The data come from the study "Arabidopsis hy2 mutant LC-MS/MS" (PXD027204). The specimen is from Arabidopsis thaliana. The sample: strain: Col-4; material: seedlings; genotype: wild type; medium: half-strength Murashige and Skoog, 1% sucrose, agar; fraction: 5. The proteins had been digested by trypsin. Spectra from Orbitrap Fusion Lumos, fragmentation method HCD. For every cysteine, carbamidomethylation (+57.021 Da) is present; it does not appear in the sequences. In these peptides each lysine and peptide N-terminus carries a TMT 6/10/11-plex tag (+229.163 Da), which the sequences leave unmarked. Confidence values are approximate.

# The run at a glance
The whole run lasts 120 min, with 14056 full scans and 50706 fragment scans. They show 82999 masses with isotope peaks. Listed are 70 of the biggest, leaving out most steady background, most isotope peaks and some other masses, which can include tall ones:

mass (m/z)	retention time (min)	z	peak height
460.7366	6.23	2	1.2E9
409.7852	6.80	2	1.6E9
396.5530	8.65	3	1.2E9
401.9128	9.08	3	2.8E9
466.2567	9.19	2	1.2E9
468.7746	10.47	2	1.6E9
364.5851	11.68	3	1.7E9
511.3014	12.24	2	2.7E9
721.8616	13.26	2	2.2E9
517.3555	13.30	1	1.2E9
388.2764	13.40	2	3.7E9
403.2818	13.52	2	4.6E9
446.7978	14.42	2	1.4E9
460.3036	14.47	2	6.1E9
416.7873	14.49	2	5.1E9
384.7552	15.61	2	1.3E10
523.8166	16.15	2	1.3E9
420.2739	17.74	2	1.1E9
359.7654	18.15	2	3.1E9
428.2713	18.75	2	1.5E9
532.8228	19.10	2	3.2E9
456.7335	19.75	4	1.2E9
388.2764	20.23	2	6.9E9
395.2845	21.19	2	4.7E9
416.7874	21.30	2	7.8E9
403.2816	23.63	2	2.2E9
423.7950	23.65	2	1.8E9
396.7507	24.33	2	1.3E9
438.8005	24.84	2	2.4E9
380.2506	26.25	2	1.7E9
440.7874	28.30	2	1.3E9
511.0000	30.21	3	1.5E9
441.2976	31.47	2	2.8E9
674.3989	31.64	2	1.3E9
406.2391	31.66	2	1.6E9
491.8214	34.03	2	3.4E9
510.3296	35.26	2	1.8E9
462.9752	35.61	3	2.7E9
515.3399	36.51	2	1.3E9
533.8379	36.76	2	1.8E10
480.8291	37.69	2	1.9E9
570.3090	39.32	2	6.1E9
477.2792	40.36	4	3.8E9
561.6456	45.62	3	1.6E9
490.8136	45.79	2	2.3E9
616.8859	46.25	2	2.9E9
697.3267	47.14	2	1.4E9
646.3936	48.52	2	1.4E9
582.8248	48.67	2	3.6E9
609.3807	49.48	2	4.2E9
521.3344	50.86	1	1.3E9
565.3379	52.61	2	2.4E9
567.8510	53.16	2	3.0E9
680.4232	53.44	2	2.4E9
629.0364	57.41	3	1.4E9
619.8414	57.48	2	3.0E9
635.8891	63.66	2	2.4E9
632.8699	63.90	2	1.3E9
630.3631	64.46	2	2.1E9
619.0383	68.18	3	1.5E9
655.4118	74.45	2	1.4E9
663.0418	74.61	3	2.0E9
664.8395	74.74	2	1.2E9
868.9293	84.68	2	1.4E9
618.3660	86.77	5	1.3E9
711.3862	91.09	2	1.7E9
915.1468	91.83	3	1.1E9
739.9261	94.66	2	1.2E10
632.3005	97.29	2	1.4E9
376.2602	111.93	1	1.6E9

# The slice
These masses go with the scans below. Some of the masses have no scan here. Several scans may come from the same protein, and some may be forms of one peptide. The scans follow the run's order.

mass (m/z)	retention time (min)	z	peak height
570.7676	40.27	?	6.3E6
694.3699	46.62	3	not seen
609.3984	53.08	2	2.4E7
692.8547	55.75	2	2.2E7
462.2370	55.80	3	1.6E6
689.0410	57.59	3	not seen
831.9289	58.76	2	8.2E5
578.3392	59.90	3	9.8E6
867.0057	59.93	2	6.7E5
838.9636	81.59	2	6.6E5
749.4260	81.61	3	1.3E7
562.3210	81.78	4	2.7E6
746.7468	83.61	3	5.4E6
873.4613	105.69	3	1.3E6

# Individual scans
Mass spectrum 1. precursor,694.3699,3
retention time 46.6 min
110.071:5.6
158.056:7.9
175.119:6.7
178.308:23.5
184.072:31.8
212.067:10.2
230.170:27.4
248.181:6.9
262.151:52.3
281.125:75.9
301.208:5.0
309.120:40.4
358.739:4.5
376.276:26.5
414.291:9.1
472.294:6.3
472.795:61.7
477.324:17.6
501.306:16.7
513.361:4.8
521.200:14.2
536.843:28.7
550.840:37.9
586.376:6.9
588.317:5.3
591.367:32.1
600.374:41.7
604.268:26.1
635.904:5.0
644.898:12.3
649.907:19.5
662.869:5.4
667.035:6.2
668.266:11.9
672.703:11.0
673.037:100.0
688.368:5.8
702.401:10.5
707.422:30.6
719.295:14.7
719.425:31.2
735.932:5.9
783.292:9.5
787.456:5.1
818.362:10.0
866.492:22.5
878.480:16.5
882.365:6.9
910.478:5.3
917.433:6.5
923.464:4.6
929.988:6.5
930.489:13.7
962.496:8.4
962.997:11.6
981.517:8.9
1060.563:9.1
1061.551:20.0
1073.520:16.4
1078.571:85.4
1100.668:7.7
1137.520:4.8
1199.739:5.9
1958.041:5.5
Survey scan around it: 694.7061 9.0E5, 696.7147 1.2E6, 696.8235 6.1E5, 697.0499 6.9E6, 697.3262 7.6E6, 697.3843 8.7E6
Labelled peaks:
y1	175.119
y2	262.151
y6	668.266
y7	783.292
y8	882.365
y11	1137.520
b2(2+)	358.739
b4(2+)	472.795
b5(2+)	501.306
b6	1100.668
b6(2+)	550.840
b7	1199.739
b7(2+)	600.374
b8(2+)	649.907
b9(2+)	707.422
b10(2+)	735.932
b13(2+)	910.478
y6-CH4SO	604.268
y7-CH4SO	719.295
y8-CH4SO	818.362
y9-CH4SO	917.433
y11-CH4SO	1073.520
b7-H2O(2+)	591.367
prec-CH4SO(3+)	673.037
prec-H2O(3+)	688.368
int KLD	586.376
tag ion	230.170
Leading candidate: EKLDGVVVN(+0.98)GSM(+15.99)DSR, 98%

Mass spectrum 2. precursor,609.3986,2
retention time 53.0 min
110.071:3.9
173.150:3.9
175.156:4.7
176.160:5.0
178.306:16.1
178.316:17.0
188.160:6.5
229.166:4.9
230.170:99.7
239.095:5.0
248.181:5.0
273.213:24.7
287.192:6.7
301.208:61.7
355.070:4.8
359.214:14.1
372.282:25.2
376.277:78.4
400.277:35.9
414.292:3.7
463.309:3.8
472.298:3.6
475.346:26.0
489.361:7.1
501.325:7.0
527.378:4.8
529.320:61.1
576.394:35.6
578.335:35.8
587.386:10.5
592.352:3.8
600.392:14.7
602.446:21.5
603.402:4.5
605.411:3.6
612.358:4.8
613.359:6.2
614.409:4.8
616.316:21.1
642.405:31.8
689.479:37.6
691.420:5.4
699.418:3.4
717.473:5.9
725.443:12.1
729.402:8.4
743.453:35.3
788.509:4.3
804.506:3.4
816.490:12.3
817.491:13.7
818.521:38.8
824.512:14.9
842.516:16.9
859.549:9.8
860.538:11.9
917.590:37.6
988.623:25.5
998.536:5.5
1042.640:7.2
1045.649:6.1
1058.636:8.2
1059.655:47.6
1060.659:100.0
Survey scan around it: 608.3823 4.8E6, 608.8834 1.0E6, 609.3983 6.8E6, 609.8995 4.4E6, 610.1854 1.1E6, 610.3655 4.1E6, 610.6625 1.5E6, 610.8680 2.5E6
Labelled peaks:
y1	376.277
y2	475.346
y3	576.394
y4	689.479
y5	818.521
y6	917.590
b1	301.208
b2	400.277
b3	529.320
b4	642.405
b5	743.453
b6	842.516
b5-H2O	725.443
b6-H2O	824.512
a1	273.213
a2	372.282
a3	501.325
a4	614.409
prec-H2O(2+)	600.392
tag ion	230.170
Leading candidate: AVELTVK, 90%

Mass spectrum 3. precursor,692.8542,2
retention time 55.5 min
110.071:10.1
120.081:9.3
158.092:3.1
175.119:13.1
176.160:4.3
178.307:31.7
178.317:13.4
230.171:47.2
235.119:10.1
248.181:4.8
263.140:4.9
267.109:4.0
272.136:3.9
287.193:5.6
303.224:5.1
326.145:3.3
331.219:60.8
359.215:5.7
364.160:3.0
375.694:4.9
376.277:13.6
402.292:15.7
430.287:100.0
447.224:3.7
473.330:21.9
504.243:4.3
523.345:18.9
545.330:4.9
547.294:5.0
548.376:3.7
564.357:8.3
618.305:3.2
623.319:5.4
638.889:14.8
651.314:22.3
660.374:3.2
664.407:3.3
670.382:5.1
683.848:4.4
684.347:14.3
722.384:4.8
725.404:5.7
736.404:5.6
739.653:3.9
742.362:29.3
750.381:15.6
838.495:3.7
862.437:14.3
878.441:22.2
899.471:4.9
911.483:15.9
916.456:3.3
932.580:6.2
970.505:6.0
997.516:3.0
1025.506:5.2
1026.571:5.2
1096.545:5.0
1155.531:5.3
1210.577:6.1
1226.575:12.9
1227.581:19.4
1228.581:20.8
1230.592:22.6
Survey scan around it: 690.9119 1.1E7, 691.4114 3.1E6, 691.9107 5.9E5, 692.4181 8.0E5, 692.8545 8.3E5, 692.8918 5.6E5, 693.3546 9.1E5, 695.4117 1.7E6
Labelled peaks:
y1	175.119
b1	287.193
b2	447.224
b3	504.243
b4	651.314
b5	750.381
b6	878.441
b7	1025.506
b8	1096.545
b9	1210.577
y1-NH3	158.092
y2-NH3	272.136
y5-NH3	618.305
a4	623.319
a5	722.384
a7	997.516
prec-H2O(2+)	683.848
prec-NH3(2+)	684.347
immonium F	120.081
tag ion	230.171
Leading candidate: GCGFVQFANR, 99%

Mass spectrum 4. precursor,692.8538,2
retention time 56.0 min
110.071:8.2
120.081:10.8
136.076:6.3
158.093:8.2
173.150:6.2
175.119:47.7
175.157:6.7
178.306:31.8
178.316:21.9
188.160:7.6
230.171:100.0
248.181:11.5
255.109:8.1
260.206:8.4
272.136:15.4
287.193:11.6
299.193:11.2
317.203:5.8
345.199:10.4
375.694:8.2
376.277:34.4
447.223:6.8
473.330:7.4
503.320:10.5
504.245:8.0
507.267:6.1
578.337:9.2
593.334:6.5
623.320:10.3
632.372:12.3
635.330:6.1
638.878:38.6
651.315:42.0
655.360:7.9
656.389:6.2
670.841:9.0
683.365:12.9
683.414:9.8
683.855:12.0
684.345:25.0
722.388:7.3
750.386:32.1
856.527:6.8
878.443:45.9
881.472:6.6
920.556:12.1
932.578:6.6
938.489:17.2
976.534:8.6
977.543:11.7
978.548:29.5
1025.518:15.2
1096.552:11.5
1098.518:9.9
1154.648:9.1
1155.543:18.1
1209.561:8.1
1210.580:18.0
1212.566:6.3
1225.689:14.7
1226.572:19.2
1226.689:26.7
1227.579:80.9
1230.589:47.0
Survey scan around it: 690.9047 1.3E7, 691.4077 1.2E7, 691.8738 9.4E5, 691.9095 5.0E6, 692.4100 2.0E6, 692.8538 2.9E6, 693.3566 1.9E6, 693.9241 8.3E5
Same precursor as scan 3. Shared peaks include that scan's b3, b4, b5, b6, b7, b8, b9 and y1.
Labelled peaks:
y1	175.119
y4	507.267
y5	635.330
y7	881.472
y8	938.489
y9	1098.518
b1	287.193
b2	447.223
b3	504.245
b4	651.315
b5	750.386
b6	878.443
b7	1025.518
b8	1096.552
b9	1210.580
y1-NH3	158.093
y2-NH3	272.136
a4	623.320
a5	722.388
prec-H2O(2+)	683.855
prec-NH3(2+)	684.345
immonium F	120.081
tag ion	230.171
Leading candidate: GCGFVQFANR, 99%

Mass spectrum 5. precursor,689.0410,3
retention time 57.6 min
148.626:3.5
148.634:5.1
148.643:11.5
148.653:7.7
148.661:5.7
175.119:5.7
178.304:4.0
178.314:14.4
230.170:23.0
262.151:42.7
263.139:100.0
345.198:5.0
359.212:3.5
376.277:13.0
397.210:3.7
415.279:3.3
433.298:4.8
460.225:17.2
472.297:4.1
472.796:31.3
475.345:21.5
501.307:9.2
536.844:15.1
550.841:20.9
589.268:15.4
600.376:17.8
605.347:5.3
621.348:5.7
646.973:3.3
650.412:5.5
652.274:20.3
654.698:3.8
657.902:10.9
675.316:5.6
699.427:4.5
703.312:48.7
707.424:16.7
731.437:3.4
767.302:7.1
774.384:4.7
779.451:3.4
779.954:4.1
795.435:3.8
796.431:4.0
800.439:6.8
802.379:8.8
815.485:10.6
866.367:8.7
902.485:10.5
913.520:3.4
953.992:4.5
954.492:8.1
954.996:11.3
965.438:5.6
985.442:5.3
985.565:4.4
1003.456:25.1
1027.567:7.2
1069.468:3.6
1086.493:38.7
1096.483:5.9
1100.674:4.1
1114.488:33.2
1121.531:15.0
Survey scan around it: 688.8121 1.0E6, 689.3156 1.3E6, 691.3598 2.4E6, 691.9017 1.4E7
Against scan 1, this peptide measures about 15.99 Da lighter. The peaks in common include that scan's b4(2+), b5(2+), b6, b6(2+), b7(2+), b9(2+), y1 and y2. Shifted by that mass, divided by the ion's charge: that scan's b13(2+) to 902.485, y6 to 652.274, y7 to 767.302, y8 to 866.367, y11 to 1121.531.
Labelled peaks:
y1	175.119
y2	262.151
y6	652.274
y7	767.302
y8	866.367
y9	965.438
y11	1121.531
b1	359.212
b3(2+)	415.279
b4(2+)	472.796
b5(2+)	501.307
b6	1100.674
b6(2+)	550.841
b7(2+)	600.376
b9(2+)	707.424
b11(2+)	779.451
b13(2+)	902.485
tag ion	230.170
b11(2+) iso1	779.954
Leading candidate: EKLDGVVVN(+0.98)GSMDSR, 99%

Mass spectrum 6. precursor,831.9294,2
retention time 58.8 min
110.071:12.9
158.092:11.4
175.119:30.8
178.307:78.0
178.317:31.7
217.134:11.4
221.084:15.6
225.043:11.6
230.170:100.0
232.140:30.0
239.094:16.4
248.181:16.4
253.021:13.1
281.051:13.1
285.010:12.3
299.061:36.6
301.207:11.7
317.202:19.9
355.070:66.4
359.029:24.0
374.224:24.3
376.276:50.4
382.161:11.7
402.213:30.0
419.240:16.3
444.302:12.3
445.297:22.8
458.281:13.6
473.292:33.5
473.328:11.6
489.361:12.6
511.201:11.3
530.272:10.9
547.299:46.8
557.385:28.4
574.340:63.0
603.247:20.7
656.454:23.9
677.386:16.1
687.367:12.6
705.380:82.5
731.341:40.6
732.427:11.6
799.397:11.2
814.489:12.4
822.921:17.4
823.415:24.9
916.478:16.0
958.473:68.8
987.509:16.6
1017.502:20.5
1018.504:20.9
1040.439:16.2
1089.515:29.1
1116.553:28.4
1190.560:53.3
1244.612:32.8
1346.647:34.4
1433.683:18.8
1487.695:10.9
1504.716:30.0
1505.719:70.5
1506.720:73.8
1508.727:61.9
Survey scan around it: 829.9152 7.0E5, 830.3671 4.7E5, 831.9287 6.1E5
Labelled peaks:
y1	175.119
y3	419.240
y4	547.299
y8	958.473
y9	1089.515
y10	1190.560
y12	1346.647
b1	317.202
b2	374.224
b3	473.292
b4	574.340
b5	705.380
b7	916.478
b8	987.509
b9	1116.553
b10	1244.612
y1-NH3	158.092
y3-NH3	402.213
y4-NH3	530.272
b5-H2O	687.367
a3	445.297
a5	677.386
prec-H2O(2+)	822.921
prec-NH3(2+)	823.415
tag ion	230.170
Leading candidate: SGVTMPNAEQPFR, 99%

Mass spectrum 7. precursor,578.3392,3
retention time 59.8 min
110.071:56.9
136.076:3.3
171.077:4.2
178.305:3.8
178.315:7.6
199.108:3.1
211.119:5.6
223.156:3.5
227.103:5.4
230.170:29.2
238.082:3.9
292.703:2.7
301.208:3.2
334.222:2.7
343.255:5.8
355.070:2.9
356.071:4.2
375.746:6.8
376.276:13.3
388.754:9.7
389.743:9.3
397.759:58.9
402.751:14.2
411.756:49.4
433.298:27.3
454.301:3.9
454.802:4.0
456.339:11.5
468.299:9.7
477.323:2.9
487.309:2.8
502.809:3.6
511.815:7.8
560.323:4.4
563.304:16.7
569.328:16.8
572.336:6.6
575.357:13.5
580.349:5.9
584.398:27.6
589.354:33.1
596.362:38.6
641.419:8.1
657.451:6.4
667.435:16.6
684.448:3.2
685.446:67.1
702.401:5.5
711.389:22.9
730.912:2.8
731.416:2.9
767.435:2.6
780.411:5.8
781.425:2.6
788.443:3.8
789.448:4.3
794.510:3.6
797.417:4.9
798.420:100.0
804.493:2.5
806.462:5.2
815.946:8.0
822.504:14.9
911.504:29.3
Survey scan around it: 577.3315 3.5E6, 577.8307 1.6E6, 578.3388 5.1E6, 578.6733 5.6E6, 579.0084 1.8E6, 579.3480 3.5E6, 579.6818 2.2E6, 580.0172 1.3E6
Labelled peaks:
y1	376.276
y2	433.298
y3	596.362
y4	711.389
y5	798.420
y6	911.504
b1	343.255
b2	456.339
b3	584.398
b4	685.446
b5	822.504
b5(2+)	411.756
b6(2+)	468.299
b7(2+)	511.815
b8(2+)	569.328
y5-H2O	780.411
b4-H2O	667.435
b5-H2O	804.493
b5-H2O(2+)	402.751
b7-H2O(2+)	502.809
b8-H2O(2+)	560.323
a4	657.451
a5	794.510
prec-H2O(3+)	572.336
immonium H	110.071
immonium Y	136.076
tag ion	230.170
Leading candidate: LIQTHISDYGK, 99%

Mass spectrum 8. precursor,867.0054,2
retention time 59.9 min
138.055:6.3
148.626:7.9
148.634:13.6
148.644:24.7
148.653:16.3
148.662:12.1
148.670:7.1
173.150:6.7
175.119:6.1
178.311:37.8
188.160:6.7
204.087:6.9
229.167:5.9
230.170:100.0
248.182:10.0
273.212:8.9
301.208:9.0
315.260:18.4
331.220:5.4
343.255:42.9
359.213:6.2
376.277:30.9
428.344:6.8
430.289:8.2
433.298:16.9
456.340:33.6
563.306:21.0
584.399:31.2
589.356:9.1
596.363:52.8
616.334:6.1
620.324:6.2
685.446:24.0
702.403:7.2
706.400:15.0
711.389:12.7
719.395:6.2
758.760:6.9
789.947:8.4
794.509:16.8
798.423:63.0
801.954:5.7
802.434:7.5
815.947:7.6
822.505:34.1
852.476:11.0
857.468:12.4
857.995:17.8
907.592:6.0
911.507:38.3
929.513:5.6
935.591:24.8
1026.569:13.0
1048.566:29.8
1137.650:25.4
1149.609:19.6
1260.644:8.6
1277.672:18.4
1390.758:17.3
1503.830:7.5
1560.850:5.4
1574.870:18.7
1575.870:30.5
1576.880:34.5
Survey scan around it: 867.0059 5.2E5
Same neutral mass as scan 7, in a different charge state and at about the same time. Recurring here: that scan's b4, b5, y1, y2, y3, y4, y5 and y6.
Labelled peaks:
y1	376.277
y2	433.298
y3	596.363
y4	711.389
y5	798.423
y6	911.507
y7	1048.566
y8	1149.609
y9	1277.672
y10	1390.758
b1	343.255
b2	456.340
b3	584.399
b4	685.446
b5	822.505
b6	935.591
b8	1137.650
y9-NH3	1260.644
a1	315.260
a2	428.344
a5	794.509
a6	907.592
prec-H2O(2+)	857.995
tag ion	230.170
Leading candidate: LIQTHISDYGK, 99%

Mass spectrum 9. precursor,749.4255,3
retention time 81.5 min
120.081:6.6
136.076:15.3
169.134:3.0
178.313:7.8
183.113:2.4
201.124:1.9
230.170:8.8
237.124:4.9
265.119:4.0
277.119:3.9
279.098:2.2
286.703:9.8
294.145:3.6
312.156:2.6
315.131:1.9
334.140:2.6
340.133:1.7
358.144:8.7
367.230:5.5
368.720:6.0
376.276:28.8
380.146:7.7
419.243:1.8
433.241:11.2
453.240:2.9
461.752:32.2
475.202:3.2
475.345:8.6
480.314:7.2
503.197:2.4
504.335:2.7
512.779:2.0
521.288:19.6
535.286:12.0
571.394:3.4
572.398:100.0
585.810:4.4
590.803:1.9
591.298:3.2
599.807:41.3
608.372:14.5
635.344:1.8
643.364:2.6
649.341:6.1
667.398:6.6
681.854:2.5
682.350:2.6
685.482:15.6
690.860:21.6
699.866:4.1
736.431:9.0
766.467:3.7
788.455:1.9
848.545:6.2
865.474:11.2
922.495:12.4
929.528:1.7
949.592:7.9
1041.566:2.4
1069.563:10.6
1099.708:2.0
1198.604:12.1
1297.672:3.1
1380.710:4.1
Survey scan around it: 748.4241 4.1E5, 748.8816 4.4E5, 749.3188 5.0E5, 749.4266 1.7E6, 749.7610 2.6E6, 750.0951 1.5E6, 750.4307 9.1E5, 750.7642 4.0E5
Labelled peaks:
y1	376.276
y2	475.345
y3	572.398
y3(2+)	286.703
y4	685.482
y5	848.545
y6	949.592
b1	367.230
b2	480.314
b3	608.372
b4	736.431
b4(2+)	368.720
b5	865.474
b5(2+)	433.241
b6	922.495
b6(2+)	461.752
b7	1069.563
b7(2+)	535.286
b8	1198.604
b8(2+)	599.807
b9	1297.672
b9(2+)	649.341
b10(2+)	699.866
b6-NH3(2+)	453.240
b8-H2O(2+)	590.803
b8-NH3(2+)	591.298
b10-H2O	1380.710
b10-H2O(2+)	690.860
a7	1041.566
int VT-H2O	183.113
int VT	201.124
int TY-CO	237.124
int TY	265.119
int FE	277.119
int QEG	315.131
int EGF	334.140
immonium F	120.081
immonium Y	136.076
tag ion	230.170
Leading candidate: HLQQEGFEVTYLPVK, 99%

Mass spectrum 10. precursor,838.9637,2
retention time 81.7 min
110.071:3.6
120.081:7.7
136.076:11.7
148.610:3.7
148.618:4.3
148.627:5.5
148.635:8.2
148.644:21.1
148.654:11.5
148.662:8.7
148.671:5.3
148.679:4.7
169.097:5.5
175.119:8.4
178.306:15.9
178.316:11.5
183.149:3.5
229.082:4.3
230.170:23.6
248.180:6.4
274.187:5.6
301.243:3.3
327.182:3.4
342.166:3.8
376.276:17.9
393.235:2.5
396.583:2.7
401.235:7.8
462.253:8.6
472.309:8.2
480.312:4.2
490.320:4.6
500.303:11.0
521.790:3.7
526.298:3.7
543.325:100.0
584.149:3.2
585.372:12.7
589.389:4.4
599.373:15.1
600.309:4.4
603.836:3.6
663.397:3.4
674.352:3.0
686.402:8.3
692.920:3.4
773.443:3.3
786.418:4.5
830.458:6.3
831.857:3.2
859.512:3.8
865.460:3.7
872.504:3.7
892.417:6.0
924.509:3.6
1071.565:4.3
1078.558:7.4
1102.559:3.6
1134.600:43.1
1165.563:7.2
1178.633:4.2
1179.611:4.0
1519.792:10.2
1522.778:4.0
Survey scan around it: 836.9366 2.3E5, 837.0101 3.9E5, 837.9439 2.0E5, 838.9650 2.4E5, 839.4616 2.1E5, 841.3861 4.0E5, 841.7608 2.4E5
Labelled peaks:
y1	175.119
y5	543.325
y10	1078.558
b2	401.235
b3	500.303
b4	599.373
b5	686.402
b6	773.443
b7	872.504
b9	1134.600
y5-NH3	526.298
a3	472.309
int PA	169.097
immonium F	120.081
tag ion	230.170
Leading candidate: GNVVSSVFDPALSR, 90%

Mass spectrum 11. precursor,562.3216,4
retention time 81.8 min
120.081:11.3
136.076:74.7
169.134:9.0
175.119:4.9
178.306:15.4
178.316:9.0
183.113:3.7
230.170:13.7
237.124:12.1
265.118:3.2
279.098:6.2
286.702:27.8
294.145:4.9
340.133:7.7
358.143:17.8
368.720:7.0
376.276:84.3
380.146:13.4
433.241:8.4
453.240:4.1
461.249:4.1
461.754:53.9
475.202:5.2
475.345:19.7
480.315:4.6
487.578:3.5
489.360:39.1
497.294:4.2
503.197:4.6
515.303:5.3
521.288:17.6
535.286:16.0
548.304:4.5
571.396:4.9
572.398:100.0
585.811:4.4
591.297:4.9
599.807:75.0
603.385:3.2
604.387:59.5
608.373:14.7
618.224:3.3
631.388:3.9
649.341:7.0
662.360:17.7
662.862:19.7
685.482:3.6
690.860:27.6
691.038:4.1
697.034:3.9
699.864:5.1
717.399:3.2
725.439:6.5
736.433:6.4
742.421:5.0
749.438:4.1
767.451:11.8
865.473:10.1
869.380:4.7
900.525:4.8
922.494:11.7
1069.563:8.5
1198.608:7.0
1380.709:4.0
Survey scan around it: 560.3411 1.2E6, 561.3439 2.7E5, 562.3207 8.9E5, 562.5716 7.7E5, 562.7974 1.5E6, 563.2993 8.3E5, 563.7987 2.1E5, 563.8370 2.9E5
Same neutral mass as scan 9, at another charge and at about the same time. Recurring here: that scan's b8(2+), b9(2+), b10(2+), y1, y2, y3, y3(2+) and y4.
Labelled peaks:
y1	376.276
y2	475.345
y3	572.398
y3(2+)	286.702
y4	685.482
b2	480.315
b3	608.373
b4	736.433
b4(2+)	368.720
b5	865.473
b5(2+)	433.241
b6	922.494
b6(2+)	461.754
b7	1069.563
b7(2+)	535.286
b8	1198.608
b8(2+)	599.807
b9(2+)	649.341
b10(2+)	699.864
b6-NH3(2+)	453.240
b8-NH3(2+)	591.297
b10-H2O	1380.709
b10-H2O(2+)	690.860
int TY-CO	237.124
int TY	265.118
immonium F	120.081
immonium Y	136.076
tag ion	230.170
Leading candidate: HLQQEGFEVTYLPVK, 99%

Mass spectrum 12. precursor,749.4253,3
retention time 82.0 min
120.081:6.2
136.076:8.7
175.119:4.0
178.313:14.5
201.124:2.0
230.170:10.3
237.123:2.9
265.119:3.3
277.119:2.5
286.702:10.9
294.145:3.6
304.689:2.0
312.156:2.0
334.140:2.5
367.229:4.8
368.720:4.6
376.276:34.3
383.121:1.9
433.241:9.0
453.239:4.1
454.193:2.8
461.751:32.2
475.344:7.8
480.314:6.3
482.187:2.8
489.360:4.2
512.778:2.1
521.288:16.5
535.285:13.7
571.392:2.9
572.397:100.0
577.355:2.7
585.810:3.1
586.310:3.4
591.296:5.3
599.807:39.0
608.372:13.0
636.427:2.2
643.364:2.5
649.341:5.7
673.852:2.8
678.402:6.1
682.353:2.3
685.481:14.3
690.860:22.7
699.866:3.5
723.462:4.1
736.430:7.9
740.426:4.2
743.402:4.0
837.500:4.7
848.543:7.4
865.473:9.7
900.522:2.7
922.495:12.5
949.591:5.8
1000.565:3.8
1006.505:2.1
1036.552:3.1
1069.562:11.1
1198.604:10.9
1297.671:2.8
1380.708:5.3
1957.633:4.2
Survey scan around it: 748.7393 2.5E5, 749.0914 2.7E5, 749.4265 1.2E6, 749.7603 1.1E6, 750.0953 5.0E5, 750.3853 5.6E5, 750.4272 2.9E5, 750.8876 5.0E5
The same precursor as scan 9. Recurring here: scan 9's b10(2+), y1, y2, y3, y3(2+), y4, y5 and y6.
Labelled peaks:
y1	376.276
y2	475.344
y3	572.397
y3(2+)	286.702
y4	685.481
y5	848.543
y6	949.591
b1	367.229
b2	480.314
b3	608.372
b3(2+)	304.689
b4	736.430
b4(2+)	368.720
b5	865.473
b5(2+)	433.241
b6	922.495
b6(2+)	461.751
b7	1069.562
b7(2+)	535.285
b8	1198.604
b8(2+)	599.807
b9	1297.671
b9(2+)	649.341
b10(2+)	699.866
b6-NH3(2+)	453.239
b8-NH3(2+)	591.296
b10-H2O	1380.708
b10-H2O(2+)	690.860
int VT	201.124
int TY-CO	237.123
int TY	265.119
int FE	277.119
int EGF	334.140
immonium F	120.081
immonium Y	136.076
tag ion	230.170
Leading candidate: HLQQEGFEVTYLPVK, 99%

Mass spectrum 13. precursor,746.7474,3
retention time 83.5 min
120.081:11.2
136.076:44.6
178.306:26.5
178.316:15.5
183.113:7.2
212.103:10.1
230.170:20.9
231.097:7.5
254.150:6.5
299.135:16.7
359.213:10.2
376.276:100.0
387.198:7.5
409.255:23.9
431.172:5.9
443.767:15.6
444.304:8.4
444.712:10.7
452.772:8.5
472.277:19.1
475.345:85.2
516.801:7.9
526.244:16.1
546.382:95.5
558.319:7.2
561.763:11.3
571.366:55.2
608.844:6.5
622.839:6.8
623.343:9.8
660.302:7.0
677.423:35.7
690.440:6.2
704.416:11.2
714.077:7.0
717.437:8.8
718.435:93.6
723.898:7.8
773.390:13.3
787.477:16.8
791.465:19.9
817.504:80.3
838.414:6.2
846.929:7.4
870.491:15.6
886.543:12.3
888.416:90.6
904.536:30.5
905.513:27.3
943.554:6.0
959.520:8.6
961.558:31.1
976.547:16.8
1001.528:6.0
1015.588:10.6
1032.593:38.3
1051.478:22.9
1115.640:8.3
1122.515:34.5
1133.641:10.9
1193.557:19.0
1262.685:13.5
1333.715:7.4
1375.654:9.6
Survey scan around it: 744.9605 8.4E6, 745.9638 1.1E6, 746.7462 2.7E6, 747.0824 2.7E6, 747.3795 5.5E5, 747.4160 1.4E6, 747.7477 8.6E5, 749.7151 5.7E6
Labelled peaks:
y1	376.276
y2	475.345
y3	546.382
y4	677.423
y5	791.465
y6	905.513
y7	976.547
b1	359.213
b3	571.366
b4	718.435
b5	817.504
b6	904.536
b7	961.558
b8	1032.593
b9	1133.641
b10	1262.685
b11	1333.715
y7-NH3	959.520
b7-H2O	943.554
b9-H2O	1115.640
a2	444.304
a4	690.440
int TE	231.097
int ANNM	431.172
immonium F	120.081
tag ion	230.170
Leading candidate: EIVFVSGATEANNMAVK, 99%

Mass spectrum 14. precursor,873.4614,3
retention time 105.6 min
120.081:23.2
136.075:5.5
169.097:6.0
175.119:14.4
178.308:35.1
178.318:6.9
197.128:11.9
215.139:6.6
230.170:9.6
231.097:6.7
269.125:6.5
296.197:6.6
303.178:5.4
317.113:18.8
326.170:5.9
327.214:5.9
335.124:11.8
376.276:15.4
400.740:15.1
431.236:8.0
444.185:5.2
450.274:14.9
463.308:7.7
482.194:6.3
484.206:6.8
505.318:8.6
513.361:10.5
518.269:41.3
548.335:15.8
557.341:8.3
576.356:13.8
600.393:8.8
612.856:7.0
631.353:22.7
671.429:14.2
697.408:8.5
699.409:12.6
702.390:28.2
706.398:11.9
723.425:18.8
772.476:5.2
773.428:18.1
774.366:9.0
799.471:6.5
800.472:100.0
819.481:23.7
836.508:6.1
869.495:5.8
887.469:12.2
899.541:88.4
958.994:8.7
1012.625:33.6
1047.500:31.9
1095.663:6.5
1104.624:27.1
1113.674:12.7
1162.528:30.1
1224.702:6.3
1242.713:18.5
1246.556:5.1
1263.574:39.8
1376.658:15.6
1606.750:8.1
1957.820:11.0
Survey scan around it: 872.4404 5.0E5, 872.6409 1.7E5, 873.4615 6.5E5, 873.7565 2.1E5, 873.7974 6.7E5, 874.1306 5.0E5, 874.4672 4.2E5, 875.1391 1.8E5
Labelled peaks:
y1	175.119
y2	303.178
y3	431.236
y4	518.269
y5	631.353
y6	702.390
y7	773.428
y8	887.469
y9	1047.500
y10	1162.528
y11	1263.574
y12	1376.658
y14	1606.750
b3	513.361
b4	600.393
b5	671.429
b6	800.472
b7	899.541
b8	1012.625
b9	1113.674
b10	1242.713
y11-NH3	1246.556
b9-H2O	1095.663
b10-H2O	1224.702
a6	772.476
int IT-H2O	197.128
int IT	215.139
int TE	231.097
tag ion	230.170
Leading candidate: LGISAEVITELTDCNAALSQQR, 99%
Probably co-isolated: SIFEIPGAEEVAM(+15.99)ETASFSK (3+, m/z 873.12): y1 376.276, y2 463.308, y4 697.408, b4 706.398, b5 819.481, y6 869.495

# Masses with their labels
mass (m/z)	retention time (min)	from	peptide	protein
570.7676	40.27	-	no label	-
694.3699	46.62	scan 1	EKLDGVVVN(+0.98)GSM(+15.99)DSR	NIFS1
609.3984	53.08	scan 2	AVELTVK	NIFS1
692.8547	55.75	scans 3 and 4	GCGFVQFANR	RBP47A
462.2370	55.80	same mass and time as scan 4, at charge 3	GCGFVQFANR	RBP47A
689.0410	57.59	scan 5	EKLDGVVVN(+0.98)GSMDSR	NIFS1
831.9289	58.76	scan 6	SGVTMPNAEQPFR	RBP47A
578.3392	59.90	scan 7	LIQTHISDYGK	PRP19A
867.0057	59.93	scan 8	LIQTHISDYGK	PRP19A
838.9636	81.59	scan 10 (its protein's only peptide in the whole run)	GNVVSSVFDPALSR	JASSY (rests on one peptide)
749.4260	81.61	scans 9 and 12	HLQQEGFEVTYLPVK	NIFS1
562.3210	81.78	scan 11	HLQQEGFEVTYLPVK	NIFS1
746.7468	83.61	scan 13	EIVFVSGATEANNMAVK	NIFS1
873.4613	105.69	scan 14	LGISAEVITELTDCNAALSQQR	PRP19A

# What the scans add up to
- Scans 1, 2, 5, 9, 11, 12 and 13: 4 peptides of Cysteine desulfurase, mitochondrial (NIFS1, O49543). These scans cover residues 116-132, 161-175, 331-345 and 418-424 of its 453 residues.
- Scans 3, 4 and 6: 2 peptides of Polyadenylate-binding protein RBP47A (RBP47A, F4I3B3). These scans cover residues 181-193 and 363-372 of its 445 residues.
- Scans 7, 8 and 14: 2 peptides of Pre-mRNA-processing factor 19 homolog 1 (PRP19A, Q94BR4). These scans cover residues 27-37 and 170-191 of its 523 residues.